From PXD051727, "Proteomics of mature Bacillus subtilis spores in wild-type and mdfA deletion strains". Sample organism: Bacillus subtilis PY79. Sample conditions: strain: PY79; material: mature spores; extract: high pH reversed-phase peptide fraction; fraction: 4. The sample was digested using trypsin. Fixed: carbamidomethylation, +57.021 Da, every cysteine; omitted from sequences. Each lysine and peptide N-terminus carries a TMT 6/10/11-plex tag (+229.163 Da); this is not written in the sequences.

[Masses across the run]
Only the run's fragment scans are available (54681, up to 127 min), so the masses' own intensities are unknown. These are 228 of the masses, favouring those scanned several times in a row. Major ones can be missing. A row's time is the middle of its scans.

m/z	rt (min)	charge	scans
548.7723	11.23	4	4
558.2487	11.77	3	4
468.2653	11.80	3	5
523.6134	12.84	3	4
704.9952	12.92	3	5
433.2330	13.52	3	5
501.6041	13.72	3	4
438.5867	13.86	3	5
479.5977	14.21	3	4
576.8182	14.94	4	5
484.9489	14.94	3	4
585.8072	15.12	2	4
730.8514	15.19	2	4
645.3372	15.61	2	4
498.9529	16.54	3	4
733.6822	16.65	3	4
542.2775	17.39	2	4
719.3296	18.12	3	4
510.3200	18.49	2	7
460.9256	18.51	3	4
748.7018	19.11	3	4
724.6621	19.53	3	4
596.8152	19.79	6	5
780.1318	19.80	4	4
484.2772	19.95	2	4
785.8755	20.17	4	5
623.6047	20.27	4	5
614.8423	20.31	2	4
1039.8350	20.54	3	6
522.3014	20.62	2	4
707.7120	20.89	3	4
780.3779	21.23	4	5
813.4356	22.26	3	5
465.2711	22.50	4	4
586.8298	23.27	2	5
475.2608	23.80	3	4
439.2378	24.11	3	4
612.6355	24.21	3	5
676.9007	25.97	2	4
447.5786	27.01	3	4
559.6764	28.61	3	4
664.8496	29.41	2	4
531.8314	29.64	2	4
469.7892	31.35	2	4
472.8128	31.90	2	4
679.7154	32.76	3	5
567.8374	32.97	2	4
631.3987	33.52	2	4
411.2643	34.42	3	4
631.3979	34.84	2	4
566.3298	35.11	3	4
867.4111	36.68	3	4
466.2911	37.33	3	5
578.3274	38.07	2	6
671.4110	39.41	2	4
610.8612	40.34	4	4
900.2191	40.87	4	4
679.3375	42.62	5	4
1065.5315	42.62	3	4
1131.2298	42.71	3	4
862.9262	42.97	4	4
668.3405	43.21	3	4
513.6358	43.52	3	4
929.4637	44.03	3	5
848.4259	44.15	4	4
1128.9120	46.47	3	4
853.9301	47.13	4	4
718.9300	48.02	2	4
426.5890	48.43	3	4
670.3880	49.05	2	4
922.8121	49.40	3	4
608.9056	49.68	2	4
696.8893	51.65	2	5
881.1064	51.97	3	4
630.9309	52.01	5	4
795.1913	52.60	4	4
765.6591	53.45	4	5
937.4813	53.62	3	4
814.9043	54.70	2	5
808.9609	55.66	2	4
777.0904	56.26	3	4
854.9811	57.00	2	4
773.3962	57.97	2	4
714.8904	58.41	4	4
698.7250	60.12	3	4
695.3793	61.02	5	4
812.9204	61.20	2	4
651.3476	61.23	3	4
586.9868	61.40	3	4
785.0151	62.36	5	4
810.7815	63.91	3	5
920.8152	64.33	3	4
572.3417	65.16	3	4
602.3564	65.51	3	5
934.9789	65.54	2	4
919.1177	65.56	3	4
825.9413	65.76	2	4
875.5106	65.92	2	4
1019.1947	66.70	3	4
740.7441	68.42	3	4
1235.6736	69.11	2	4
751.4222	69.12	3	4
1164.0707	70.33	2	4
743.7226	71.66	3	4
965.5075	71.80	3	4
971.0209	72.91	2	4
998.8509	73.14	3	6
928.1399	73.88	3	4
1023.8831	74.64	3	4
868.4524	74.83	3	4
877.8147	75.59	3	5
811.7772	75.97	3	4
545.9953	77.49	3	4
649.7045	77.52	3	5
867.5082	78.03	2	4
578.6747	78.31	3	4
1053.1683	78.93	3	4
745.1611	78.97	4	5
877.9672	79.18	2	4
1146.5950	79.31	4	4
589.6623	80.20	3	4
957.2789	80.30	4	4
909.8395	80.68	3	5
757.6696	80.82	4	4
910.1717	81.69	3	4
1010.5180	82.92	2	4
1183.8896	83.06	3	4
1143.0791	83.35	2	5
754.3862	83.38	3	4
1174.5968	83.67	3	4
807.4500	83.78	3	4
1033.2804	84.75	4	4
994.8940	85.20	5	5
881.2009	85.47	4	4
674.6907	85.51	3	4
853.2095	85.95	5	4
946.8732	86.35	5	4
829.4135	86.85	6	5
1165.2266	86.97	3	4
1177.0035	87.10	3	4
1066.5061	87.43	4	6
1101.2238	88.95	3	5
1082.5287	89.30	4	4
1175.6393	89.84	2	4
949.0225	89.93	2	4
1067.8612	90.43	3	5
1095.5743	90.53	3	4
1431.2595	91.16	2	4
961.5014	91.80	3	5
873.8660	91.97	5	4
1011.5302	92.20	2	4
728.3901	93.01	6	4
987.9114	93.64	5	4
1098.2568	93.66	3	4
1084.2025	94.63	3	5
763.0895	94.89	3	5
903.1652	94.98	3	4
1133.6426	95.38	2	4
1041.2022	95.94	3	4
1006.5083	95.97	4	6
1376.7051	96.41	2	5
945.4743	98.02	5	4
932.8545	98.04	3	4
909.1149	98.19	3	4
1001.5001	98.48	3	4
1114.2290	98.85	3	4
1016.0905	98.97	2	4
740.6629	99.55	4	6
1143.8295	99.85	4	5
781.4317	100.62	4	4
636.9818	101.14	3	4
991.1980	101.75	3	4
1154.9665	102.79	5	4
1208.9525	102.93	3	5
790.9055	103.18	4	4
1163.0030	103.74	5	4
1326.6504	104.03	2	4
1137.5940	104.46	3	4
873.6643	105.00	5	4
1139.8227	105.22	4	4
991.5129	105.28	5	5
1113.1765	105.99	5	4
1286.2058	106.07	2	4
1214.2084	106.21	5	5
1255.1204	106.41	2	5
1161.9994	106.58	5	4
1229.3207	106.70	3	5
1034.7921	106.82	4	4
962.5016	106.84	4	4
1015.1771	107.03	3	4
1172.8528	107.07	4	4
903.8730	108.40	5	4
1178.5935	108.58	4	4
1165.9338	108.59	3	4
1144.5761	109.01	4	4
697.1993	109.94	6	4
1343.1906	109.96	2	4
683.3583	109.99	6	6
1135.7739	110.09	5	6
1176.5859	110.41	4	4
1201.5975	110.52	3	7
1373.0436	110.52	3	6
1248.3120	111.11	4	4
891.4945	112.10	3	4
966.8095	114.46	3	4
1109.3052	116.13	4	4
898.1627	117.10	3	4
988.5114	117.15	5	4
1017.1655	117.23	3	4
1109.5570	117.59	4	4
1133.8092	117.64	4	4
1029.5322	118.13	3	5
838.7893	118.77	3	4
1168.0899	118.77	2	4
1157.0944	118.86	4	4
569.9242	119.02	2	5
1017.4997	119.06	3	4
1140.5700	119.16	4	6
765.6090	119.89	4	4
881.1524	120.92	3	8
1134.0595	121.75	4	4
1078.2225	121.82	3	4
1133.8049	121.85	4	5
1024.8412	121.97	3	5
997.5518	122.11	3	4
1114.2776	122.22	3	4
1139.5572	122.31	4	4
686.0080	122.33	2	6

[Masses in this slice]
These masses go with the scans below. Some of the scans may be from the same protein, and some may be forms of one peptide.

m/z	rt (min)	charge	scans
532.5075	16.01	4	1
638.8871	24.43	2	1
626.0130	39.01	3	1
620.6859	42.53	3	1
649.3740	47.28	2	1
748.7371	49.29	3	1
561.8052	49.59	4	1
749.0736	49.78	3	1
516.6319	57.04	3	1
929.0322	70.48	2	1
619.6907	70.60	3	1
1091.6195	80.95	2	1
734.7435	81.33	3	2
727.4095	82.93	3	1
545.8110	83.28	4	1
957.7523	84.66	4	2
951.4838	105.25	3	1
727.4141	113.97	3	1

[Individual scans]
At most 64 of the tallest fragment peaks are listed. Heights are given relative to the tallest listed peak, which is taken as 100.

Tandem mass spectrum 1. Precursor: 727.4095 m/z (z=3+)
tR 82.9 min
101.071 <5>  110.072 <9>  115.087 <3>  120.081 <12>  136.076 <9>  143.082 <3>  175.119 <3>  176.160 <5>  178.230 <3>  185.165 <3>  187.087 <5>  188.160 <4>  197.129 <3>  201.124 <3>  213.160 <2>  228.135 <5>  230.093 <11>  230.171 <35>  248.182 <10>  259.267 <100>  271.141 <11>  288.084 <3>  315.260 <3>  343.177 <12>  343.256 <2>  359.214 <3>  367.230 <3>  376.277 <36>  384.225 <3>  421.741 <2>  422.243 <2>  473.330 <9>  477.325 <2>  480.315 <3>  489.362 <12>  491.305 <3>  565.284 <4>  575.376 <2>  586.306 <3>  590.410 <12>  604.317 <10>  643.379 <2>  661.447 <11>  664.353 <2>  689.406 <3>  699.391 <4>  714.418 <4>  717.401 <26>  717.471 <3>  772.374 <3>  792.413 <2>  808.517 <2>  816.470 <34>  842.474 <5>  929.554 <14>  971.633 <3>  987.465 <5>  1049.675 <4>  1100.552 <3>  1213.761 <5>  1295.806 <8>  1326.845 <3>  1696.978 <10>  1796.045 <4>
Peptide matches:
#1 EASSLVLVDDNFATIK: 99%
Source protein: Calcium-transporting ATPase (yloB, O34431)
Annotation:
101.071 <5> [?]  110.072 <9> [?]  115.087 <3> [?]  120.081 <12> [imm F]  136.076 <9> [?]  143.082 <3> [?]  175.119 <3> [?]  176.160 <5> [?]  178.230 <3> [?]  185.165 <3> [?]  187.087 <5> [?]  188.160 <4> [?]  197.129 <3> [?]  201.124 <3> [?]  213.160 <2> [?]  228.135 <5> [?]  230.093 <11> [?]  230.171 <35> [intact tag]  248.182 <10> [?]  259.267 <100> [?]  271.141 <11> [?]  288.084 <3> [?]  315.260 <3> [?]  343.177 <12> [?]  343.256 <2> [?]  359.214 <3> [b1]  367.230 <3> [?]  376.277 <36> [y1]  384.225 <3> [?]  421.741 <2> [?]  422.243 <2> [?]  473.330 <9> [?]  477.325 <2> [?]  480.315 <3> [?]  489.362 <12> [y2]  491.305 <3> [?]  565.284 <4> [?]  575.376 <2> [?]  586.306 <3> [b4-H2O]  590.410 <12> [y3]  604.317 <10> [b4]  643.379 <2> [?]  661.447 <11> [y4]  664.353 <2> [?]  689.406 <3> [a5]  699.391 <4> [b5-H2O]  714.418 <4> [?]  717.401 <26> [b5]  717.471 <3> [?]  772.374 <3> [?]  792.413 <2> [?]  808.517 <2> [y5]  816.470 <34> [b6]  842.474 <5> [?]  929.554 <14> [b7]  971.633 <3> [?]  987.465 <5> [?]  1049.675 <4> [?]  1100.552 <3> [?]  1213.761 <5> [?]  1295.806 <8> [?]  1326.845 <3> [?]  1696.978 <10> [?]  1796.045 <4> [?]

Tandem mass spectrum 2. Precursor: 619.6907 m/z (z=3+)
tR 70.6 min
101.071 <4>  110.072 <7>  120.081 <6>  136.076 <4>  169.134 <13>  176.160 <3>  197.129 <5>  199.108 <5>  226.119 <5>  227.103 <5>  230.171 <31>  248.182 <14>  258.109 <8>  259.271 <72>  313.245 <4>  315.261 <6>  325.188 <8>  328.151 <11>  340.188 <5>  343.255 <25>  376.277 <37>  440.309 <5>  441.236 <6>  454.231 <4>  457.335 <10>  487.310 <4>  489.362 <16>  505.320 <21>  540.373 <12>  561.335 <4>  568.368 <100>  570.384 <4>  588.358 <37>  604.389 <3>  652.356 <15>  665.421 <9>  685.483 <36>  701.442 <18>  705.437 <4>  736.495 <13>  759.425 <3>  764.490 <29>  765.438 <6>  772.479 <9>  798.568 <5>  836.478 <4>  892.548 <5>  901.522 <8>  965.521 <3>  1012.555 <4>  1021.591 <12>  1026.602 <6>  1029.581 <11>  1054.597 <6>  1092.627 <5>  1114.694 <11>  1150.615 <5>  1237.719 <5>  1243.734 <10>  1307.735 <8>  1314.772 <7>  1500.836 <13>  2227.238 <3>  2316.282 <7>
Peptide matches:
#1 LPQPVQEAIM[Oxidation]EK: 99%
Source protein: Nucleoid occlusion protein (noc, P37524)
Annotation:
101.071 <4> [imm Q]  110.072 <7> [?]  120.081 <6> [?]  136.076 <4> [?]  169.134 <13> [?]  176.160 <3> [?]  197.129 <5> [?]  199.108 <5> [?]  226.119 <5> [?]  227.103 <5> [?]  230.171 <31> [intact tag]  248.182 <14> [?]  258.109 <8> [?]  259.271 <72> [?]  313.245 <4> [?]  315.261 <6> [a1]  325.188 <8> [internal QPV]  328.151 <11> [?]  340.188 <5> [?]  343.255 <25> [b1]  376.277 <37> [y1]  440.309 <5> [b2]  441.236 <6> [?]  454.231 <4> [internal PVQE]  457.335 <10> [?]  487.310 <4> [y2-H2O]  489.362 <16> [?]  505.320 <21> [y2]  540.373 <12> [a3]  561.335 <4> [?]  568.368 <100> [b3]  570.384 <4> [?]  588.358 <37> [y3-CH4SO]  604.389 <3> [?]  652.356 <15> [y3]  665.421 <9> [b4]  685.483 <36> [?]  701.442 <18> [y4-CH4SO]  705.437 <4> [?]  736.495 <13> [a5]  759.425 <3> [?]  764.490 <29> [b5]  765.438 <6> [y4]  772.479 <9> [y5-CH4SO]  798.568 <5> [?]  836.478 <4> [y5]  892.548 <5> [b6]  901.522 <8> [y6-CH4SO]  965.521 <3> [y6]  1012.555 <4> [?]  1021.591 <12> [b7]  1026.602 <6> [?]  1029.581 <11> [y7-CH4SO]  1054.597 <6> [?]  1092.627 <5> [b8]  1114.694 <11> [?]  1150.615 <5> [?]  1237.719 <5> [?]  1243.734 <10> [?]  1307.735 <8> [?]  1314.772 <7> [?]  1500.836 <13> [?]  2227.238 <3> [?]  2316.282 <7> [?]

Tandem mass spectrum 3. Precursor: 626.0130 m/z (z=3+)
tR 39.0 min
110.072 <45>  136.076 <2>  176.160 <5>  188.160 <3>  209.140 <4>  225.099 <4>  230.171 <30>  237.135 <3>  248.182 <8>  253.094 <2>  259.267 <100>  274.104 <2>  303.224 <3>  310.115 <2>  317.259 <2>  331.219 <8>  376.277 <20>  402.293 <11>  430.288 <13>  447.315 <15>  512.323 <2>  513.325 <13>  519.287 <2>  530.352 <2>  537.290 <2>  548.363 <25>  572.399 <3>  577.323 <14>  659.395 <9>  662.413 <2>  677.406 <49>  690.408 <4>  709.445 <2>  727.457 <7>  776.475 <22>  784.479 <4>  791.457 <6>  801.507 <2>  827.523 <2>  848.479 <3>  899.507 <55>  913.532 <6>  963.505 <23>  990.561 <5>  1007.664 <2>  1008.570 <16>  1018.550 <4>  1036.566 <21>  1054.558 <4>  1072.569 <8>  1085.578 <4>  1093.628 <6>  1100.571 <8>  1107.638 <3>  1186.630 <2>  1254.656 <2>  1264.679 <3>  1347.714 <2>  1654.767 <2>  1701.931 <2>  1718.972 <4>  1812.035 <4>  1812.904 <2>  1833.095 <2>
Peptide matches:
#1 TVM[Oxidation]ITGDHVETAK: 99%
Source protein: Calcium-transporting ATPase (yloB, O34431)
Annotation:
110.072 <45> [imm H]  136.076 <2> [?]  176.160 <5> [?]  188.160 <3> [?]  209.140 <4> [internal HV-CO]  225.099 <4> [internal DH-CO]  230.171 <30> [intact tag]  237.135 <3> [internal HV]  248.182 <8> [?]  253.094 <2> [internal DH]  259.267 <100> [?]  274.104 <2> [internal TGD]  303.224 <3> [a1]  310.115 <2> [internal GDH]  317.259 <2> [?]  331.219 <8> [b1]  376.277 <20> [y1]  402.293 <11> [a2]  430.288 <13> [b2]  447.315 <15> [y2]  512.323 <2> [?]  513.325 <13> [b3-CH4SO]  519.287 <2> [?]  530.352 <2> [y3-H2O]  537.290 <2> [?]  548.363 <25> [y3]  572.399 <3> [?]  577.323 <14> [b3]  659.395 <9> [y4-H2O]  662.413 <2> [a4]  677.406 <49> [y4]  690.408 <4> [b4]  709.445 <2> [?]  727.457 <7> [b5-CH4SO]  776.475 <22> [y5]  784.479 <4> [b6-CH4SO]  791.457 <6> [b5]  801.507 <2> [?]  827.523 <2> [?]  848.479 <3> [b6]  899.507 <55> [b7-CH4SO]  913.532 <6> [y6]  963.505 <23> [b7]  990.561 <5> [?]  1007.664 <2> [?]  1008.570 <16> [?]  1018.550 <4> [?]  1036.566 <21> [b8-CH4SO]  1054.558 <4> [?]  1072.569 <8> [a8]  1085.578 <4> [y8]  1093.628 <6> [?]  1100.571 <8> [b8]  1107.638 <3> [?]  1186.630 <2> [y9]  1254.656 <2> [?]  1264.679 <3> [b10-CH4SO]  1347.714 <2> [?]  1654.767 <2> [?]  1701.931 <2> [?]  1718.972 <4> [?]  1812.035 <4> [?]  1812.904 <2> [?]  1833.095 <2> [?]

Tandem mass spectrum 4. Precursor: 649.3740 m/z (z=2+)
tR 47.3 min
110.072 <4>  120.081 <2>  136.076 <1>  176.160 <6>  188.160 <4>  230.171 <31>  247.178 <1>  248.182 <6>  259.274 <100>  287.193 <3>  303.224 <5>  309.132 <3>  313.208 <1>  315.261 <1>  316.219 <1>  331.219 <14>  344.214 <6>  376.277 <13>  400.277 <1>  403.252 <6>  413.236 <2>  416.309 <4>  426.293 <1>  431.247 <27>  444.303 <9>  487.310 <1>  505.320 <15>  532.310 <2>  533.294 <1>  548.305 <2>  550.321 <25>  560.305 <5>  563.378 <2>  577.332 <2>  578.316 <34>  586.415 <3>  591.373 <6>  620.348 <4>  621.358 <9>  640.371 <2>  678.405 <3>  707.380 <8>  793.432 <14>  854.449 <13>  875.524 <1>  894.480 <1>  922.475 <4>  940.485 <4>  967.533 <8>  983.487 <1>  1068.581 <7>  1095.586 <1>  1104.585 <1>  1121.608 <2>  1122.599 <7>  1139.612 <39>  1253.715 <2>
Peptide matches:
#1 TIFSDEK: 99%
Source protein: Nucleoid occlusion protein (noc, P37524)
Annotation:
110.072 <4> [?]  120.081 <2> [imm F]  136.076 <1> [?]  176.160 <6> [?]  188.160 <4> [?]  230.171 <31> [intact tag]  247.178 <1> [?]  248.182 <6> [?]  259.274 <100> [?]  287.193 <3> [?]  303.224 <5> [a1]  309.132 <3> [?]  313.208 <1> [?]  315.261 <1> [?]  316.219 <1> [?]  331.219 <14> [b1]  344.214 <6> [?]  376.277 <13> [y1]  400.277 <1> [?]  403.252 <6> [?]  413.236 <2> [?]  416.309 <4> [a2]  426.293 <1> [b2-H2O]  431.247 <27> [?]  444.303 <9> [b2]  487.310 <1> [y2-H2O]  505.320 <15> [y2]  532.310 <2> [?]  533.294 <1> [?]  548.305 <2> [?]  550.321 <25> [?]  560.305 <5> [?]  563.378 <2> [a3]  577.332 <2> [?]  578.316 <34> [?]  586.415 <3> [?]  591.373 <6> [b3]  620.348 <4> [y3]  621.358 <9> [?]  640.371 <2> [prec-H2O++]  678.405 <3> [b4]  707.380 <8> [y4]  793.432 <14> [b5]  854.449 <13> [y5]  875.524 <1> [?]  894.480 <1> [a6]  922.475 <4> [b6]  940.485 <4> [?]  967.533 <8> [y6]  983.487 <1> [?]  1068.581 <7> [?]  1095.586 <1> [?]  1104.585 <1> [?]  1121.608 <2> [?]  1122.599 <7> [?]  1139.612 <39> [?]  1253.715 <2> [?]

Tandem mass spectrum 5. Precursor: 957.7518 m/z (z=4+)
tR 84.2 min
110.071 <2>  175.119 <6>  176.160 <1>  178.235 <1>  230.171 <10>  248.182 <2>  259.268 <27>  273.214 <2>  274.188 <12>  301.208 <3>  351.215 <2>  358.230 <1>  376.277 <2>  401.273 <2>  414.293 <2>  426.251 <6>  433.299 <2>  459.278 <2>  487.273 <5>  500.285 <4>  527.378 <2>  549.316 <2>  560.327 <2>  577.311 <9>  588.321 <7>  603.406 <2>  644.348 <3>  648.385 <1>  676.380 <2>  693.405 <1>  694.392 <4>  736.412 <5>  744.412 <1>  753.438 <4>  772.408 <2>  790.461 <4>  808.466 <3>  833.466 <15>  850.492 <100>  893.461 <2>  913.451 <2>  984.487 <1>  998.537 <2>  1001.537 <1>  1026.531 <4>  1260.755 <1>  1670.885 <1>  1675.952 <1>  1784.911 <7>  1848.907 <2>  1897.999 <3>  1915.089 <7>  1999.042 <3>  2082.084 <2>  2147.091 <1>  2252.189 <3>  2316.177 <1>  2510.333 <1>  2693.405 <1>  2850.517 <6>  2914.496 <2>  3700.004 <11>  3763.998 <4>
Peptide matches:
#1 AGETPSM[Oxidation]EQAEKDLTM[Oxidation]LGLSGIIDPPRPEVR: 90%
Source protein: Calcium-transporting ATPase (yloB, O34431)
Annotation:
110.071 <2> [?]  175.119 <6> [y1]  176.160 <1> [?]  178.235 <1> [?]  230.171 <10> [intact tag]  248.182 <2> [?]  259.268 <27> [?]  273.214 <2> [a1]  274.188 <12> [y2]  301.208 <3> [b1]  351.215 <2> [internal PPR]  358.230 <1> [b2]  376.277 <2> [?]  401.273 <2> [?]  414.293 <2> [?]  426.251 <6> [?]  433.299 <2> [?]  459.278 <2> [a3]  487.273 <5> [b3]  500.285 <4> [y4]  527.378 <2> [?]  549.316 <2> [?]  560.327 <2> [a4]  577.311 <9> [internal PPRPE]  588.321 <7> [b4]  603.406 <2> [?]  644.348 <3> [?]  648.385 <1> [?]  676.380 <2> [internal PPRPEV]  693.405 <1> [?]  694.392 <4> [?]  736.412 <5> [y6-NH3]  744.412 <1> [a6]  753.438 <4> [y6]  772.408 <2> [b6]  790.461 <4> [?]  808.466 <3> [?]  833.466 <15> [y7-NH3]  850.492 <100> [y7]  893.461 <2> [?]  913.451 <2> [?]  984.487 <1> [b8-CH4SO]  998.537 <2> [?]  1001.537 <1> [?]  1026.531 <4> [?]  1260.755 <1> [?]  1670.885 <1> [?]  1675.952 <1> [?]  1784.911 <7> [b13-CH4SO]  1848.907 <2> [b13]  1897.999 <3> [b14-CH4SO]  1915.089 <7> [?]  1999.042 <3> [b15-CH4SO]  2082.084 <2> [?]  2147.091 <1> [?]  2252.189 <3> [?]  2316.177 <1> [b18-CH4SO]  2510.333 <1> [?]  2693.405 <1> [?]  2850.517 <6> [?]  2914.496 <2> [?]  3700.004 <11> [?]  3763.998 <4> [?]

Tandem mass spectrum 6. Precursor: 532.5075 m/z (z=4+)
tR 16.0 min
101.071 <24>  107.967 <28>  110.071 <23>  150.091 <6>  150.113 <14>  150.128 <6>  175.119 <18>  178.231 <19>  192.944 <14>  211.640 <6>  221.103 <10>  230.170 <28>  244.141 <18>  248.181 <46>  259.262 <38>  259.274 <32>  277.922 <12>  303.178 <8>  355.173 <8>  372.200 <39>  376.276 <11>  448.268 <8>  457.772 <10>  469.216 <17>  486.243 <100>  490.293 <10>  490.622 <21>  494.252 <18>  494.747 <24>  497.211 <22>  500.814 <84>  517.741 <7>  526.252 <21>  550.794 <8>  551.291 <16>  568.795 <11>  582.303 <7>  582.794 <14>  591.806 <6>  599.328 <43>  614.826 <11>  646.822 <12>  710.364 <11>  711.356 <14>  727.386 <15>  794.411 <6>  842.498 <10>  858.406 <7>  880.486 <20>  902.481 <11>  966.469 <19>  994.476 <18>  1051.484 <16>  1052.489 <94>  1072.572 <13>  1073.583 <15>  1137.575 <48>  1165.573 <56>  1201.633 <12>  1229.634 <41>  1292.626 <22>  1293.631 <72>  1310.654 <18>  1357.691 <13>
Peptide matches: unidentified

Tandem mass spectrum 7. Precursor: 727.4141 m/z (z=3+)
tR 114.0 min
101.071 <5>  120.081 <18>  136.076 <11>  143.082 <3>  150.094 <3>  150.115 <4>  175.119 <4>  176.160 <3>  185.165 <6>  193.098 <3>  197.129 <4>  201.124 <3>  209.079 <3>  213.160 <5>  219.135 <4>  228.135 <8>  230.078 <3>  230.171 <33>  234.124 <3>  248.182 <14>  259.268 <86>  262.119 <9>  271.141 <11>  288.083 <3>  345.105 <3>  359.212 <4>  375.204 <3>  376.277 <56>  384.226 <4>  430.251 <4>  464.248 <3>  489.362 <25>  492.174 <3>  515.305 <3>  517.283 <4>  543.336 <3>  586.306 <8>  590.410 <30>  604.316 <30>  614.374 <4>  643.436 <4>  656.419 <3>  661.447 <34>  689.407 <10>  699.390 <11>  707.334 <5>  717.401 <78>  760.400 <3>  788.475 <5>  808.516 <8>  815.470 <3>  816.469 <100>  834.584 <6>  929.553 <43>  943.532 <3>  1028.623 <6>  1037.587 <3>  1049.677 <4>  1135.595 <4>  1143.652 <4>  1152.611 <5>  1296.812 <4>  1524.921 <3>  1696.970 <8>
The same precursor as scan 1, but 31 min later. Shared peaks include scan 1's b5, b6, b7, y1, y2, y3, y4 and y5.
Peptide matches:
#1 EASSLVLVDDNFATIK: 99%
Source protein: Calcium-transporting ATPase (yloB, O34431)
Annotation:
101.071 <5> [?]  120.081 <18> [imm F]  136.076 <11> [?]  143.082 <3> [?]  150.094 <3> [?]  150.115 <4> [?]  175.119 <4> [?]  176.160 <3> [?]  185.165 <6> [internal LV-CO]  193.098 <3> [?]  197.129 <4> [?]  201.124 <3> [internal SL]  209.079 <3> [?]  213.160 <5> [internal LV]  219.135 <4> [?]  228.135 <8> [?]  230.078 <3> [internal DN]  230.171 <33> [intact tag]  234.124 <3> [internal NF-CO]  248.182 <14> [?]  259.268 <86> [?]  262.119 <9> [internal NF]  271.141 <11> [?]  288.083 <3> [?]  345.105 <3> [internal DDN]  359.212 <4> [b1]  375.204 <3> [?]  376.277 <56> [y1]  384.226 <4> [?]  430.251 <4> [b2]  464.248 <3> [?]  489.362 <25> [y2]  492.174 <3> [internal DDNF]  515.305 <3> [?]  517.283 <4> [b3]  543.336 <3> [?]  586.306 <8> [b4-H2O]  590.410 <30> [y3]  604.316 <30> [b4]  614.374 <4> [?]  643.436 <4> [y4-H2O]  656.419 <3> [?]  661.447 <34> [y4]  689.407 <10> [a5]  699.390 <11> [b5-H2O]  707.334 <5> [?]  717.401 <78> [b5]  760.400 <3> [?]  788.475 <5> [a6]  808.516 <8> [y5]  815.470 <3> [?]  816.469 <100> [b6]  834.584 <6> [?]  929.553 <43> [b7]  943.532 <3> [?]  1028.623 <6> [b8]  1037.587 <3> [y7]  1049.677 <4> [?]  1135.595 <4> [y8-NH3]  1143.652 <4> [b9]  1152.611 <5> [y8]  1296.812 <4> [?]  1524.921 <3> [?]  1696.970 <8> [?]

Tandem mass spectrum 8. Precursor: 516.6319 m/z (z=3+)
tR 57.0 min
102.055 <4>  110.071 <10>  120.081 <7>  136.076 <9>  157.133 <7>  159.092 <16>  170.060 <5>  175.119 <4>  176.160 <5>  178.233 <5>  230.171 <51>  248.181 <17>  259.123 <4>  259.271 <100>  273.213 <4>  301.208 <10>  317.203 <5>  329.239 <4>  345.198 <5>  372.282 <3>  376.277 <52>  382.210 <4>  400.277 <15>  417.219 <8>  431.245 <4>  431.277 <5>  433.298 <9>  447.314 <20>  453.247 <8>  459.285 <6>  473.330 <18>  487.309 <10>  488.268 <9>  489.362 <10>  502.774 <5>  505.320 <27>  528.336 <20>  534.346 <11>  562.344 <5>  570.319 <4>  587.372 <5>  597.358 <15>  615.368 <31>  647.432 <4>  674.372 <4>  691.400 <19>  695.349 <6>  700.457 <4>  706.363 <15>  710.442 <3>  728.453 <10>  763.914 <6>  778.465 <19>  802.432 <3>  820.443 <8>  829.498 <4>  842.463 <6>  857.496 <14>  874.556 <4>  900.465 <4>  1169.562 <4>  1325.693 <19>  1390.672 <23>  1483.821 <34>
Peptide matches:
#1 AVQSLEWEK: 99%
Source protein: Nucleoid occlusion protein (noc, P37524)
Annotation:
102.055 <4> [imm E]  110.071 <10> [?]  120.081 <7> [?]  136.076 <9> [?]  157.133 <7> [?]  159.092 <16> [imm W]  170.060 <5> [?]  175.119 <4> [?]  176.160 <5> [?]  178.233 <5> [?]  230.171 <51> [intact tag]  248.181 <17> [?]  259.123 <4> [?]  259.271 <100> [?]  273.213 <4> [a1]  301.208 <10> [b1]  317.203 <5> [?]  329.239 <4> [?]  345.198 <5> [?]  372.282 <3> [a2]  376.277 <52> [y1]  382.210 <4> [?]  400.277 <15> [b2]  417.219 <8> [?]  431.245 <4> [?]  431.277 <5> [?]  433.298 <9> [?]  447.314 <20> [?]  453.247 <8> [?]  459.285 <6> [?]  473.330 <18> [?]  487.309 <10> [y2-H2O]  488.268 <9> [?]  489.362 <10> [?]  502.774 <5> [?]  505.320 <27> [y2]  528.336 <20> [b3]  534.346 <11> [?]  562.344 <5> [?]  570.319 <4> [?]  587.372 <5> [a4]  597.358 <15> [b4-H2O]  615.368 <31> [b4]  647.432 <4> [?]  674.372 <4> [y3-NH3]  691.400 <19> [y3]  695.349 <6> [?]  700.457 <4> [a5]  706.363 <15> [?]  710.442 <3> [b5-H2O]  728.453 <10> [b5]  763.914 <6> [?]  778.465 <19> [?]  802.432 <3> [y4-H2O]  820.443 <8> [y4]  829.498 <4> [a6]  842.463 <6> [?]  857.496 <14> [b6]  874.556 <4> [?]  900.465 <4> [?]  1169.562 <4> [?]  1325.693 <19> [?]  1390.672 <23> [?]  1483.821 <34> [?]

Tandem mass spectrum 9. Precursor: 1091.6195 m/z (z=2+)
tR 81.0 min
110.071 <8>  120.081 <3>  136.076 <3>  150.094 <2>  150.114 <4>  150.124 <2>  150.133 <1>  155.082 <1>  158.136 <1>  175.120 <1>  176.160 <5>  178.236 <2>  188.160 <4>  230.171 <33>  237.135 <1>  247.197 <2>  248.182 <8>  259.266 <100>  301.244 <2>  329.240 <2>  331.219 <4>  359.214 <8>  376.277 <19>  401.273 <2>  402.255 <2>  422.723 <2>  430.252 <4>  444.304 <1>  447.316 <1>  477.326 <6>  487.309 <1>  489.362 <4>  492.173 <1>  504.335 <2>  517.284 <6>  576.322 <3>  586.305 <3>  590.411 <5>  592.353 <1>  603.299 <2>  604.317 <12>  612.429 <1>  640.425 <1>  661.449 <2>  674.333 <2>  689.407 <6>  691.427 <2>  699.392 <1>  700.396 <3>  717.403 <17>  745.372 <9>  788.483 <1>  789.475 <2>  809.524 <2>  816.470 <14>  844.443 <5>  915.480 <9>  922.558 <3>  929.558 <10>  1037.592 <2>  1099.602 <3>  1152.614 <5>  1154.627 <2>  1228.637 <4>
Peptide matches:
#1 EASSLVLVDDNFATIK selected as M+2: 99%
Source protein: Calcium-transporting ATPase (yloB, O34431)
Annotation:
110.071 <8> [?]  120.081 <3> [imm F]  136.076 <3> [?]  150.094 <2> [?]  150.114 <4> [?]  150.124 <2> [?]  150.133 <1> [?]  155.082 <1> [?]  158.136 <1> [?]  175.120 <1> [?]  176.160 <5> [?]  178.236 <2> [?]  188.160 <4> [?]  230.171 <33> [intact tag]  237.135 <1> [?]  247.197 <2> [?]  248.182 <8> [?]  259.266 <100> [?]  301.244 <2> [?]  329.240 <2> [?]  331.219 <4> [a1]  359.214 <8> [b1]  376.277 <19> [y1]  401.273 <2> [?]  402.255 <2> [a2]  422.723 <2> [?]  430.252 <4> [b2]  444.304 <1> [?]  447.316 <1> [?]  477.326 <6> [?]  487.309 <1> [?]  489.362 <4> [y2]  492.173 <1> [internal DDNF]  504.335 <2> [?]  517.284 <6> [b3]  576.322 <3> [a4]  586.305 <3> [b4-H2O]  590.411 <5> [y3]  592.353 <1> [?]  603.299 <2> [?]  604.317 <12> [b4]  612.429 <1> [?]  640.425 <1> [?]  661.449 <2> [y4]  674.333 <2> [?]  689.407 <6> [a5]  691.427 <2> [?]  699.392 <1> [b5-H2O]  700.396 <3> [b5-H2O isotope]  717.403 <17> [b5]  745.372 <9> [?]  788.483 <1> [?]  789.475 <2> [?]  809.524 <2> [?]  816.470 <14> [b6]  844.443 <5> [?]  915.480 <9> [?]  922.558 <3> [y6]  929.558 <10> [b7]  1037.592 <2> [y7]  1099.602 <3> [?]  1152.614 <5> [y8]  1154.627 <2> [?]  1228.637 <4> [?]

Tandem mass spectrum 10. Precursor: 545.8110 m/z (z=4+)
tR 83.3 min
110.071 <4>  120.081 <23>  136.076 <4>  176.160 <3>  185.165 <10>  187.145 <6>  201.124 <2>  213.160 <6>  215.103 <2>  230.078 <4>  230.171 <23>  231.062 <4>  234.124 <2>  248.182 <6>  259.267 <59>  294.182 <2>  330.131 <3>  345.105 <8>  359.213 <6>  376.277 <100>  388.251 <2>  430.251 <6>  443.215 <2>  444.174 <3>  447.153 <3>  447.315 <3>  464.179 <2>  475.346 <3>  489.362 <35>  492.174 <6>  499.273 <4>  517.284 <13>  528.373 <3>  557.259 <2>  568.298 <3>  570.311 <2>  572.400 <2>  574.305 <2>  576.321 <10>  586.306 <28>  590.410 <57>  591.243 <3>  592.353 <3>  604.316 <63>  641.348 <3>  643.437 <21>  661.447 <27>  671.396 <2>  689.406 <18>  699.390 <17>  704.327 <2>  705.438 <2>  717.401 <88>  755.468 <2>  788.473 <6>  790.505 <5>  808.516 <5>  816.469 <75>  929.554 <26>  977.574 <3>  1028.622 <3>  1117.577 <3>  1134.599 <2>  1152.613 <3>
The same neutral mass as scan 7, at another charge, but 31 min earlier. Shared peaks include that scan's b7, b8, y1, y2, y3, y4, y5 and y8.
Peptide matches:
#1 EASSLVLVDDNFATIK: 99%
Source protein: Calcium-transporting ATPase (yloB, O34431)
Annotation:
110.071 <4> [?]  120.081 <23> [imm F]  136.076 <4> [?]  176.160 <3> [?]  185.165 <10> [internal LV-CO]  187.145 <6> [?]  201.124 <2> [internal SL]  213.160 <6> [internal LV]  215.103 <2> [internal VD]  230.078 <4> [internal DN]  230.171 <23> [intact tag]  231.062 <4> [internal DD]  234.124 <2> [?]  248.182 <6> [?]  259.267 <59> [?]  294.182 <2> [?]  330.131 <3> [internal VDD]  345.105 <8> [internal DDN]  359.213 <6> [b1]  376.277 <100> [y1]  388.251 <2> [?]  430.251 <6> [b2]  443.215 <2> [internal LVDD]  444.174 <3> [internal VDDN]  447.153 <3> [?]  447.315 <3> [?]  464.179 <2> [?]  475.346 <3> [?]  489.362 <35> [y2]  492.174 <6> [internal DDNF]  499.273 <4> [b3-H2O]  517.284 <13> [b3]  528.373 <3> [?]  557.259 <2> [?]  568.298 <3> [y8-NH3++]  570.311 <2> [?]  572.400 <2> [y3-H2O]  574.305 <2> [?]  576.321 <10> [a4]  586.306 <28> [b4-H2O]  590.410 <57> [y3]  591.243 <3> [?]  592.353 <3> [?]  604.316 <63> [b4]  641.348 <3> [?]  643.437 <21> [y4-H2O]  661.447 <27> [y4]  671.396 <2> [?]  689.406 <18> [a5]  699.390 <17> [b5-H2O]  704.327 <2> [?]  705.438 <2> [?]  717.401 <88> [b5]  755.468 <2> [?]  788.473 <6> [a6]  790.505 <5> [y5-H2O]  808.516 <5> [y5]  816.469 <75> [b6]  929.554 <26> [b7]  977.574 <3> [?]  1028.622 <3> [b8]  1117.577 <3> [?]  1134.599 <2> [y8-H2O]  1152.613 <3> [y8]

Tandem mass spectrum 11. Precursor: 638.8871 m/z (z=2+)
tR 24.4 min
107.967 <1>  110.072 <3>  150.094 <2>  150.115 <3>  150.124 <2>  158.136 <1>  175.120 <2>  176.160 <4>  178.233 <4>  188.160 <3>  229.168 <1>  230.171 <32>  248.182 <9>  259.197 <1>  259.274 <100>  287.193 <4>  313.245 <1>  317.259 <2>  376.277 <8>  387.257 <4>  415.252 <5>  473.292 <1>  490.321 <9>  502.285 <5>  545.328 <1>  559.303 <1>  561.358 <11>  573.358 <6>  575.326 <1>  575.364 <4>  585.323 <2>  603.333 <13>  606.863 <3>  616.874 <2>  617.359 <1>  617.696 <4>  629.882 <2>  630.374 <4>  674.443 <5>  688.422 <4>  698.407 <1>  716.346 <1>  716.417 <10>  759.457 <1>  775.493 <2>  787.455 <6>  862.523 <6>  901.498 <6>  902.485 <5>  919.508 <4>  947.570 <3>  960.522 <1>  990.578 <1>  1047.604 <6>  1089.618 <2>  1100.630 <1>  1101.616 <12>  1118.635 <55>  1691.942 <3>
Peptide matches:
#1 GQSTIANK: 99%
Source protein: Nucleoid occlusion protein (noc, P37524)
Annotation:
107.967 <1> [?]  110.072 <3> [?]  150.094 <2> [?]  150.115 <3> [?]  150.124 <2> [?]  158.136 <1> [?]  175.120 <2> [?]  176.160 <4> [?]  178.233 <4> [?]  188.160 <3> [?]  229.168 <1> [?]  230.171 <32> [intact tag]  248.182 <9> [?]  259.197 <1> [a1]  259.274 <100> [?]  287.193 <4> [b1]  313.245 <1> [?]  317.259 <2> [?]  376.277 <8> [y1]  387.257 <4> [a2]  415.252 <5> [b2]  473.292 <1> [y2-NH3]  490.321 <9> [y2]  502.285 <5> [b3]  545.328 <1> [?]  559.303 <1> [?]  561.358 <11> [y3]  573.358 <6> [?]  575.326 <1> [?]  575.364 <4> [?]  585.323 <2> [b4-H2O]  603.333 <13> [b4]  606.863 <3> [?]  616.874 <2> [?]  617.359 <1> [?]  617.696 <4> [?]  629.882 <2> [prec-H2O++]  630.374 <4> [prec-NH3++]  674.443 <5> [y4]  688.422 <4> [a5]  698.407 <1> [b5-H2O]  716.346 <1> [?]  716.417 <10> [b5]  759.457 <1> [a6]  775.493 <2> [y5]  787.455 <6> [b6]  862.523 <6> [y6]  901.498 <6> [b7]  902.485 <5> [?]  919.508 <4> [?]  947.570 <3> [?]  960.522 <1> [?]  990.578 <1> [y7]  1047.604 <6> [?]  1089.618 <2> [?]  1100.630 <1> [?]  1101.616 <12> [?]  1118.635 <55> [?]  1691.942 <3> [?]

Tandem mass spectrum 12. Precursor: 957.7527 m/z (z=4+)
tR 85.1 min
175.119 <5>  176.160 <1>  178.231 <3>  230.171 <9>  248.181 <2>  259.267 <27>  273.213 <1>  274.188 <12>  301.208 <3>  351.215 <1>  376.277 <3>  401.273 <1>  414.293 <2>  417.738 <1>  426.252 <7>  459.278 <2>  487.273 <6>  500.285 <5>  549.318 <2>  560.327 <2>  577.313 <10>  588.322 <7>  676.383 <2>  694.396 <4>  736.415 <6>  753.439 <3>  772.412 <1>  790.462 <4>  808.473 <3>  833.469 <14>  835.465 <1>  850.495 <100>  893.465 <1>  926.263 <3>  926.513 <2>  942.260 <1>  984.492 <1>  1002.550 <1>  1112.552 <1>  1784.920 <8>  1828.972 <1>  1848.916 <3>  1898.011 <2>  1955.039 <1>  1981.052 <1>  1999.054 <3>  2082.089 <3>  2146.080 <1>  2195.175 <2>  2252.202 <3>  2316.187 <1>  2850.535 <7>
Same precursor as scan 5. Shared peaks include scan 5's b4, b6, b13, y1, y2, y4, y6 and y7.
Peptide matches:
#1 AGETPSM[Oxidation]EQAEKDLTM[Oxidation]LGLSGIIDPPRPEVR: 90%
Source protein: Calcium-transporting ATPase (yloB, O34431)
Annotation:
175.119 <5> [y1]  176.160 <1> [?]  178.231 <3> [?]  230.171 <9> [intact tag]  248.181 <2> [?]  259.267 <27> [?]  273.213 <1> [a1]  274.188 <12> [y2]  301.208 <3> [b1]  351.215 <1> [internal PPR]  376.277 <3> [?]  401.273 <1> [?]  414.293 <2> [?]  417.738 <1> [?]  426.252 <7> [?]  459.278 <2> [a3]  487.273 <6> [b3]  500.285 <5> [y4]  549.318 <2> [?]  560.327 <2> [a4]  577.313 <10> [internal PPRPE]  588.322 <7> [b4]  676.383 <2> [internal PPRPEV]  694.396 <4> [?]  736.415 <6> [y6-NH3]  753.439 <3> [y6]  772.412 <1> [b6]  790.462 <4> [?]  808.473 <3> [?]  833.469 <14> [y7-NH3]  835.465 <1> [?]  850.495 <100> [y7]  893.465 <1> [?]  926.263 <3> [?]  926.513 <2> [?]  942.260 <1> [?]  984.492 <1> [b8-CH4SO]  1002.550 <1> [?]  1112.552 <1> [b9-CH4SO]  1784.920 <8> [b13-CH4SO]  1828.972 <1> [?]  1848.916 <3> [b13]  1898.011 <2> [b14-CH4SO]  1955.039 <1> [?]  1981.052 <1> [?]  1999.054 <3> [b15-CH4SO]  2082.089 <3> [?]  2146.080 <1> [b16-CH4SO]  2195.175 <2> [?]  2252.202 <3> [?]  2316.187 <1> [b18-CH4SO]  2850.535 <7> [?]

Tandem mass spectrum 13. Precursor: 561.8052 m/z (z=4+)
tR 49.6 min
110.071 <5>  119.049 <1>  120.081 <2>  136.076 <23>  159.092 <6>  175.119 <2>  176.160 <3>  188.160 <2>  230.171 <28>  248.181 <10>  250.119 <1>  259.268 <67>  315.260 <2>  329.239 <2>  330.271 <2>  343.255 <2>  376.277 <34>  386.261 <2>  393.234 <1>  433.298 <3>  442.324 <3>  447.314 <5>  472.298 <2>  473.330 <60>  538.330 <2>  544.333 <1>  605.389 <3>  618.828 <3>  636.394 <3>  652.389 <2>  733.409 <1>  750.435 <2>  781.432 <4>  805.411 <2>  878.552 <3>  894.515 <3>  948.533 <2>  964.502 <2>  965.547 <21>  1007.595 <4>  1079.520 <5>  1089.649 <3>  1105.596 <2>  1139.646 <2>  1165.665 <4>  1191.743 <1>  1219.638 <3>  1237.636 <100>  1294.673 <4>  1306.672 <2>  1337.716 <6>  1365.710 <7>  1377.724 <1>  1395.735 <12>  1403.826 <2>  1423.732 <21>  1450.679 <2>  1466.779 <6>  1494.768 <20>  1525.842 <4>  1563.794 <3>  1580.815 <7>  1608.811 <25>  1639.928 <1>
Peptide matches:
#1 YQKEDDWANYPK: 99%
Source protein: Galactokinase (galK, P39574)
Annotation:
110.071 <5> [?]  119.049 <1> [?]  120.081 <2> [?]  136.076 <23> [imm Y]  159.092 <6> [imm W]  175.119 <2> [?]  176.160 <3> [?]  188.160 <2> [?]  230.171 <28> [intact tag]  248.181 <10> [?]  250.119 <1> [?]  259.268 <67> [?]  315.260 <2> [?]  329.239 <2> [?]  330.271 <2> [?]  343.255 <2> [?]  376.277 <34> [y1]  386.261 <2> [?]  393.234 <1> [b1]  433.298 <3> [?]  442.324 <3> [?]  447.314 <5> [?]  472.298 <2> [?]  473.330 <60> [y2]  538.330 <2> [?]  544.333 <1> [?]  605.389 <3> [?]  618.828 <3> [?]  636.394 <3> [y3]  652.389 <2> [?]  733.409 <1> [y4-NH3]  750.435 <2> [y4]  781.432 <4> [?]  805.411 <2> [?]  878.552 <3> [b3]  894.515 <3> [?]  948.533 <2> [?]  964.502 <2> [?]  965.547 <21> [?]  1007.595 <4> [b4]  1079.520 <5> [?]  1089.649 <3> [?]  1105.596 <2> [b5-NH3]  1139.646 <2> [?]  1165.665 <4> [?]  1191.743 <1> [?]  1219.638 <3> [b6-H2O]  1237.636 <100> [?]  1294.673 <4> [?]  1306.672 <2> [?]  1337.716 <6> [?]  1365.710 <7> [?]  1377.724 <1> [?]  1395.735 <12> [a7]  1403.826 <2> [?]  1423.732 <21> [b7]  1450.679 <2> [?]  1466.779 <6> [a8]  1494.768 <20> [b8]  1525.842 <4> [?]  1563.794 <3> [?]  1580.815 <7> [a9]  1608.811 <25> [b9]  1639.928 <1> [?]

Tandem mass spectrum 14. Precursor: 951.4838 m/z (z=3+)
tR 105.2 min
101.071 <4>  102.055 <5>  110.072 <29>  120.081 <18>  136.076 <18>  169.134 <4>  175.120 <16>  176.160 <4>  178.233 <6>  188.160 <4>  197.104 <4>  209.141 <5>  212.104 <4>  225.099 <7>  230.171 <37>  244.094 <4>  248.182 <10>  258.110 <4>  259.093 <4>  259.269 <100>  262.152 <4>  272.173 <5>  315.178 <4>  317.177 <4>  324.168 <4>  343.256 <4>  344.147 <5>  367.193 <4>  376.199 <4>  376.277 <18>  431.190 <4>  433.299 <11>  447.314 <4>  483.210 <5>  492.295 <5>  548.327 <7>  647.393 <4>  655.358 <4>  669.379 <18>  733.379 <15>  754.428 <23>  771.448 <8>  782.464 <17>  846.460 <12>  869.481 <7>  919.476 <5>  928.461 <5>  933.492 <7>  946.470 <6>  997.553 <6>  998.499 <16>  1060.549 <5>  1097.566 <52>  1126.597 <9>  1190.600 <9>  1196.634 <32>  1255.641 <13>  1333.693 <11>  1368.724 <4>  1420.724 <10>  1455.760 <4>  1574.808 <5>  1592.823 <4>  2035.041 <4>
Peptide matches:
#1 M[Oxidation]LNELSQEELSHVVEDVYVFAR: 98%
Source protein: Calcium-transporting ATPase (yloB, O34431)
Annotation:
101.071 <4> [imm Q]  102.055 <5> [imm E]  110.072 <29> [imm H]  120.081 <18> [imm F]  136.076 <18> [imm Y]  169.134 <4> [?]  175.120 <16> [y1]  176.160 <4> [?]  178.233 <6> [?]  188.160 <4> [?]  197.104 <4> [internal SH-CO]  209.141 <5> [?]  212.104 <4> [?]  225.099 <7> [internal SH]  230.171 <37> [intact tag]  244.094 <4> [internal NE]  248.182 <10> [?]  258.110 <4> [internal QE]  259.093 <4> [internal EE]  259.269 <100> [?]  262.152 <4> [?]  272.173 <5> [?]  315.178 <4> [?]  317.177 <4> [?]  324.168 <4> [internal SHV]  343.256 <4> [?]  344.147 <5> [internal VED]  367.193 <4> [?]  376.199 <4> [y3-NH3]  376.277 <18> [?]  431.190 <4> [?]  433.299 <11> [?]  447.314 <4> [?]  483.210 <5> [?]  492.295 <5> [y4]  548.327 <7> [?]  647.393 <4> [?]  655.358 <4> [y5]  669.379 <18> [b4-CH4SO]  733.379 <15> [b4]  754.428 <23> [y6]  771.448 <8> [?]  782.464 <17> [b5-CH4SO]  846.460 <12> [b5]  869.481 <7> [?]  919.476 <5> [?]  928.461 <5> [?]  933.492 <7> [b6]  946.470 <6> [?]  997.553 <6> [b7-CH4SO]  998.499 <16> [y8]  1060.549 <5> [y18++]  1097.566 <52> [y9]  1126.597 <9> [b8-CH4SO]  1190.600 <9> [b8]  1196.634 <32> [y10]  1255.641 <13> [b9-CH4SO]  1333.693 <11> [y11]  1368.724 <4> [b10-CH4SO]  1420.724 <10> [y12]  1455.760 <4> [b11-CH4SO]  1574.808 <5> [?]  1592.823 <4> [b12-CH4SO]  2035.041 <4> [?]

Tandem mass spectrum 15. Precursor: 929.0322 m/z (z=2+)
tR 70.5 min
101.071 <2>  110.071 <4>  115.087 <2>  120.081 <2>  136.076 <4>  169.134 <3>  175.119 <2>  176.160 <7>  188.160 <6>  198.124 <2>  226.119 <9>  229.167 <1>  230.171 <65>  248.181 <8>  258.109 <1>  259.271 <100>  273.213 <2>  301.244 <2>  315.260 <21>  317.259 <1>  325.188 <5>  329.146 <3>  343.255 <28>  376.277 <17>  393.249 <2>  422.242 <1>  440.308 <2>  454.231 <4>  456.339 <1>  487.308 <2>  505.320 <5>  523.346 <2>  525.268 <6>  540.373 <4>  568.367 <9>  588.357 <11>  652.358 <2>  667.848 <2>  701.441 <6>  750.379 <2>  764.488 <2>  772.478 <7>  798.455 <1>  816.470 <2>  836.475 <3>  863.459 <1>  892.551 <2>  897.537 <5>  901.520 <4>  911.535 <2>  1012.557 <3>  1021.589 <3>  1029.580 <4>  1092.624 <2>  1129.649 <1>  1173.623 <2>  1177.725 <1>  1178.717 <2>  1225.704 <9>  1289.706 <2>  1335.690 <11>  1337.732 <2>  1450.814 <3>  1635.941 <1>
The same neutral mass as scan 2, at another charge and at about the same time. Recurring here: scan 2's b5, b6, b7, b8, y1, y2, y3 and y5.
Peptide matches:
#1 LPQPVQEAIM[Oxidation]EK: 99%
Source protein: Nucleoid occlusion protein (noc, P37524)
Annotation:
101.071 <2> [imm Q]  110.071 <4> [?]  115.087 <2> [?]  120.081 <2> [?]  136.076 <4> [?]  169.134 <3> [?]  175.119 <2> [?]  176.160 <7> [?]  188.160 <6> [?]  198.124 <2> [?]  226.119 <9> [?]  229.167 <1> [?]  230.171 <65> [intact tag]  248.181 <8> [?]  258.109 <1> [?]  259.271 <100> [?]  273.213 <2> [?]  301.244 <2> [?]  315.260 <21> [a1]  317.259 <1> [?]  325.188 <5> [internal QPV]  329.146 <3> [internal QEA]  343.255 <28> [b1]  376.277 <17> [y1]  393.249 <2> [?]  422.242 <1> [internal PQPV]  440.308 <2> [b2]  454.231 <4> [internal PVQE]  456.339 <1> [?]  487.308 <2> [y2-H2O]  505.320 <5> [y2]  523.346 <2> [?]  525.268 <6> [internal PVQEA]  540.373 <4> [a3]  568.367 <9> [b3]  588.357 <11> [y3-CH4SO]  652.358 <2> [y3]  667.848 <2> [?]  701.441 <6> [y4-CH4SO]  750.379 <2> [?]  764.488 <2> [b5]  772.478 <7> [y5-CH4SO]  798.455 <1> [?]  816.470 <2> [?]  836.475 <3> [y5]  863.459 <1> [?]  892.551 <2> [b6]  897.537 <5> [?]  901.520 <4> [y6-CH4SO]  911.535 <2> [?]  1012.557 <3> [?]  1021.589 <3> [b7]  1029.580 <4> [y7-CH4SO]  1092.624 <2> [b8]  1129.649 <1> [?]  1173.623 <2> [?]  1177.725 <1> [?]  1178.717 <2> [?]  1225.704 <9> [y9-CH4SO]  1289.706 <2> [y9]  1335.690 <11> [?]  1337.732 <2> [?]  1450.814 <3> [y11-CH4SO]  1635.941 <1> [?]

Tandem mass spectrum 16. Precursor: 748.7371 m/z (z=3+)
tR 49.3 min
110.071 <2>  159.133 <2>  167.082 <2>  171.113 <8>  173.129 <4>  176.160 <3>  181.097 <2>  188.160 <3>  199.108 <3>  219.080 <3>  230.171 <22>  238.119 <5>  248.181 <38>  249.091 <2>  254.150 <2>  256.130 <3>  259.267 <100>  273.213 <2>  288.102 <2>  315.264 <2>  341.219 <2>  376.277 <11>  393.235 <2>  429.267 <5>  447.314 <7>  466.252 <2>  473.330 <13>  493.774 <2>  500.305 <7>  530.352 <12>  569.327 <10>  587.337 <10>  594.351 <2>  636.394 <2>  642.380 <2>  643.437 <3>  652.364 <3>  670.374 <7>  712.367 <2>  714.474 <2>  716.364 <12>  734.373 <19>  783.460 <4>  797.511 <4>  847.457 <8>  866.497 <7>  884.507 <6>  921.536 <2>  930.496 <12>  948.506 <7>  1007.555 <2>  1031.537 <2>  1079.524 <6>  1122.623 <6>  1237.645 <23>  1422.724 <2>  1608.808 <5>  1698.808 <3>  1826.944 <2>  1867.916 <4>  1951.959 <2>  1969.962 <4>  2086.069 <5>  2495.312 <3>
Same neutral mass as scan 13, in a different charge state and at about the same time. Shared peaks include that scan's b1, b9, y1, y2 and y3.
Peptide matches:
#1 YQKEDDWANYPK: 90%
Source protein: Galactokinase (galK, P39574)
Annotation:
110.071 <2> [?]  159.133 <2> [?]  167.082 <2> [?]  171.113 <8> [?]  173.129 <4> [?]  176.160 <3> [?]  181.097 <2> [?]  188.160 <3> [?]  199.108 <3> [?]  219.080 <3> [?]  230.171 <22> [intact tag]  238.119 <5> [?]  248.181 <38> [?]  249.091 <2> [?]  254.150 <2> [?]  256.130 <3> [?]  259.267 <100> [?]  273.213 <2> [?]  288.102 <2> [?]  315.264 <2> [?]  341.219 <2> [?]  376.277 <11> [y1]  393.235 <2> [b1]  429.267 <5> [?]  447.314 <7> [?]  466.252 <2> [?]  473.330 <13> [y2]  493.774 <2> [?]  500.305 <7> [?]  530.352 <12> [?]  569.327 <10> [?]  587.337 <10> [?]  594.351 <2> [?]  636.394 <2> [y3]  642.380 <2> [?]  643.437 <3> [?]  652.364 <3> [?]  670.374 <7> [?]  712.367 <2> [b7++]  714.474 <2> [?]  716.364 <12> [?]  734.373 <19> [?]  783.460 <4> [?]  797.511 <4> [?]  847.457 <8> [?]  866.497 <7> [?]  884.507 <6> [?]  921.536 <2> [?]  930.496 <12> [?]  948.506 <7> [?]  1007.555 <2> [y6]  1031.537 <2> [?]  1079.524 <6> [?]  1122.623 <6> [b5]  1237.645 <23> [b6]  1422.724 <2> [?]  1608.808 <5> [b9]  1698.808 <3> [?]  1826.944 <2> [?]  1867.916 <4> [?]  1951.959 <2> [?]  1969.962 <4> [?]  2086.069 <5> [?]  2495.312 <3> [?]

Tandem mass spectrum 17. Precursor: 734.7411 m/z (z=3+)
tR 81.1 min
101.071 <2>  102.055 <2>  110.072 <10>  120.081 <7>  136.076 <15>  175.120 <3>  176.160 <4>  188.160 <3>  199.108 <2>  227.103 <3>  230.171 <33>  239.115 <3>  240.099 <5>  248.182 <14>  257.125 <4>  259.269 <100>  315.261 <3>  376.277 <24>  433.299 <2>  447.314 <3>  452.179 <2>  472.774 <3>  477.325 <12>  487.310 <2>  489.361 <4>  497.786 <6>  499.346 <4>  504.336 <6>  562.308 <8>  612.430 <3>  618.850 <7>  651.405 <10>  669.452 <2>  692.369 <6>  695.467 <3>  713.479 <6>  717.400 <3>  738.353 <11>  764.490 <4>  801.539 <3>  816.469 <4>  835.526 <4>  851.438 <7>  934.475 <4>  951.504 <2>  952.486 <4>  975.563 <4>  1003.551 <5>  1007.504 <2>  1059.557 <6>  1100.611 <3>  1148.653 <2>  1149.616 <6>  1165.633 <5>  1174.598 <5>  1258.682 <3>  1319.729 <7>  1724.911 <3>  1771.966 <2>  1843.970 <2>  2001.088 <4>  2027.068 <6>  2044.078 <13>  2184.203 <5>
Peptide matches: unknown

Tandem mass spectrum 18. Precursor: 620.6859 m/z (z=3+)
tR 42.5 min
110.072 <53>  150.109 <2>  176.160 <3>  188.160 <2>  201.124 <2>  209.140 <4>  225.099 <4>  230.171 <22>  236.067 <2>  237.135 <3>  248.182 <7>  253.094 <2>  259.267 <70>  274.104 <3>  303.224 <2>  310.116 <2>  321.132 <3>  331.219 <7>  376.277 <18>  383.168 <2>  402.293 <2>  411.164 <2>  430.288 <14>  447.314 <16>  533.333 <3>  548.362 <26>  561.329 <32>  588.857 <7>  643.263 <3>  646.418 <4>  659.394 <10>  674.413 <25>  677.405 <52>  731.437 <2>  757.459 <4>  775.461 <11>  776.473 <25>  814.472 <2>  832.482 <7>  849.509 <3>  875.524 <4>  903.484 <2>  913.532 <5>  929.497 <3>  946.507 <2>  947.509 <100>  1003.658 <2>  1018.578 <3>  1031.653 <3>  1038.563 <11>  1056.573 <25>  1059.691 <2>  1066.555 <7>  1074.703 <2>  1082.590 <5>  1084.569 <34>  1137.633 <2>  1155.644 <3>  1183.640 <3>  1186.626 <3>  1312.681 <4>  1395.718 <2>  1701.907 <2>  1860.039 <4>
Compared with scan 3, the neutral mass is about 15.98 Da lighter. The peaks in common include scan 3's b2, y1, y2, y3, y4, y5, y6 and y9. Moved by the same mass: scan 3's b3 to 561.329, b4 to 674.413, b5 to 775.461, b6 to 832.482, b7 to 947.509.
Peptide matches:
#1 TVMITGDHVETAK: 90%
Source protein: Calcium-transporting ATPase (yloB, O34431)
Annotation:
110.072 <53> [imm H]  150.109 <2> [?]  176.160 <3> [?]  188.160 <2> [?]  201.124 <2> [?]  209.140 <4> [internal HV-CO]  225.099 <4> [internal DH-CO]  230.171 <22> [intact tag]  236.067 <2> [?]  237.135 <3> [internal HV]  248.182 <7> [?]  253.094 <2> [internal DH]  259.267 <70> [?]  274.104 <3> [internal TGD]  303.224 <2> [a1]  310.116 <2> [internal GDH]  321.132 <3> [?]  331.219 <7> [b1]  376.277 <18> [y1]  383.168 <2> [?]  402.293 <2> [a2]  411.164 <2> [internal TGDH]  430.288 <14> [b2]  447.314 <16> [y2]  533.333 <3> [a3]  548.362 <26> [y3]  561.329 <32> [b3]  588.857 <7> [?]  643.263 <3> [?]  646.418 <4> [a4]  659.394 <10> [y4-H2O]  674.413 <25> [b4]  677.405 <52> [y4]  731.437 <2> [?]  757.459 <4> [?]  775.461 <11> [b5]  776.473 <25> [y5]  814.472 <2> [b6-H2O]  832.482 <7> [b6]  849.509 <3> [?]  875.524 <4> [?]  903.484 <2> [?]  913.532 <5> [y6]  929.497 <3> [b7-H2O]  946.507 <2> [?]  947.509 <100> [b7]  1003.658 <2> [?]  1018.578 <3> [?]  1031.653 <3> [?]  1038.563 <11> [?]  1056.573 <25> [a8]  1059.691 <2> [?]  1066.555 <7> [b8-H2O]  1074.703 <2> [?]  1082.590 <5> [?]  1084.569 <34> [b8]  1137.633 <2> [?]  1155.644 <3> [a9]  1183.640 <3> [b9]  1186.626 <3> [y9]  1312.681 <4> [b10]  1395.718 <2> [b11-H2O]  1701.907 <2> [?]  1860.039 <4> [prec]

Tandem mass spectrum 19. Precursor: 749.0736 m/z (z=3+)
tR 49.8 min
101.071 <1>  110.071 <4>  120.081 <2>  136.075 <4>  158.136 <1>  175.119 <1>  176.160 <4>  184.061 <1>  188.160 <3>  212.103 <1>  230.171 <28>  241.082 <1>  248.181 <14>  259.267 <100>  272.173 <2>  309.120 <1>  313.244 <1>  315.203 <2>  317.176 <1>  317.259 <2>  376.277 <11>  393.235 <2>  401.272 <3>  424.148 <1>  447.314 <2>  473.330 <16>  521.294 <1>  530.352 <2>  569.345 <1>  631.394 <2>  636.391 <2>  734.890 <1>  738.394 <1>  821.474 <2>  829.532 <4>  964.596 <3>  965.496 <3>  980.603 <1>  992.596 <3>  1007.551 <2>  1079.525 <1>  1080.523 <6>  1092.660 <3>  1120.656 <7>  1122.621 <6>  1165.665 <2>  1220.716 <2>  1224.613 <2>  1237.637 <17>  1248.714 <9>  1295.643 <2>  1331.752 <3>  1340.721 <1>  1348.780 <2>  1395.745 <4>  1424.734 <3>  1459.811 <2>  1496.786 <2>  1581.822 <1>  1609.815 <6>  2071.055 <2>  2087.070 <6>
Peptide matches:
#1 YQKEDDWANYPK selected as M+1: 99%
Source protein: Galactokinase (galK, P39574)
Annotation:
101.071 <1> [imm Q]  110.071 <4> [?]  120.081 <2> [?]  136.075 <4> [imm Y]  158.136 <1> [?]  175.119 <1> [?]  176.160 <4> [?]  184.061 <1> [?]  188.160 <3> [?]  212.103 <1> [?]  230.171 <28> [intact tag]  241.082 <1> [?]  248.181 <14> [?]  259.267 <100> [?]  272.173 <2> [?]  309.120 <1> [?]  313.244 <1> [?]  315.203 <2> [?]  317.176 <1> [?]  317.259 <2> [?]  376.277 <11> [y1]  393.235 <2> [b1]  401.272 <3> [?]  424.148 <1> [?]  447.314 <2> [?]  473.330 <16> [y2]  521.294 <1> [b2]  530.352 <2> [?]  569.345 <1> [?]  631.394 <2> [?]  636.391 <2> [y3]  734.890 <1> [?]  738.394 <1> [?]  821.474 <2> [y5]  829.532 <4> [?]  964.596 <3> [?]  965.496 <3> [?]  980.603 <1> [?]  992.596 <3> [?]  1007.551 <2> [y6]  1079.525 <1> [?]  1080.523 <6> [?]  1092.660 <3> [?]  1120.656 <7> [?]  1122.621 <6> [b5]  1165.665 <2> [?]  1220.716 <2> [?]  1224.613 <2> [?]  1237.637 <17> [?]  1248.714 <9> [?]  1295.643 <2> [?]  1331.752 <3> [?]  1340.721 <1> [?]  1348.780 <2> [?]  1395.745 <4> [?]  1424.734 <3> [?]  1459.811 <2> [?]  1496.786 <2> [?]  1581.822 <1> [?]  1609.815 <6> [?]  2071.055 <2> [?]  2087.070 <6> [?]

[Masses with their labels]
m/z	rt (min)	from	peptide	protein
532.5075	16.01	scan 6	no label	-
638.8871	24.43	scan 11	GQSTIANK	noc
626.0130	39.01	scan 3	TVM[Oxidation]ITGDHVETAK	yloB
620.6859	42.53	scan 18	TVMITGDHVETAK	yloB
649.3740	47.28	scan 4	TIFSDEK	noc
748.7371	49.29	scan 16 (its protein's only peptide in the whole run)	YQKEDDWANYPK	galK (rests on one peptide)
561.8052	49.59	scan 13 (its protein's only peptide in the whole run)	YQKEDDWANYPK	galK (rests on one peptide)
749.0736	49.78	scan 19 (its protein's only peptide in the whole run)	YQKEDDWANYPK selected as M+1	galK (rests on one peptide)
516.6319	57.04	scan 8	AVQSLEWEK	noc
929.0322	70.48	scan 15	LPQPVQEAIM[Oxidation]EK	noc
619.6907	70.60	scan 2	LPQPVQEAIM[Oxidation]EK	noc
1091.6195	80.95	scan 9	EASSLVLVDDNFATIK selected as M+2	yloB
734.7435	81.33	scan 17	no label	-
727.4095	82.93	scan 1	EASSLVLVDDNFATIK	yloB
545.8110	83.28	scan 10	EASSLVLVDDNFATIK	yloB
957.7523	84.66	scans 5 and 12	AGETPSM[Oxidation]EQAEKDLTM[Oxidation]LGLSGIIDPPRPEVR	yloB
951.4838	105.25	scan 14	M[Oxidation]LNELSQEELSHVVEDVYVFAR	yloB
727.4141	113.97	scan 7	EASSLVLVDDNFATIK	yloB

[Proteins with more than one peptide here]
- Scans 1, 3, 5, 7, 9, 10, 12, 14 and 18: 4 peptides of Calcium-transporting ATPase (yloB, O34431). These scans cover residues 512-542, 555-567, 587-608 and 660-675 of its 890 residues.
- Scans 2, 4, 8, 11 and 15: 4 peptides of Nucleoid occlusion protein (noc, P37524). These scans cover residues 47-53, 92-100, 157-164 and 170-181 of its 283 residues.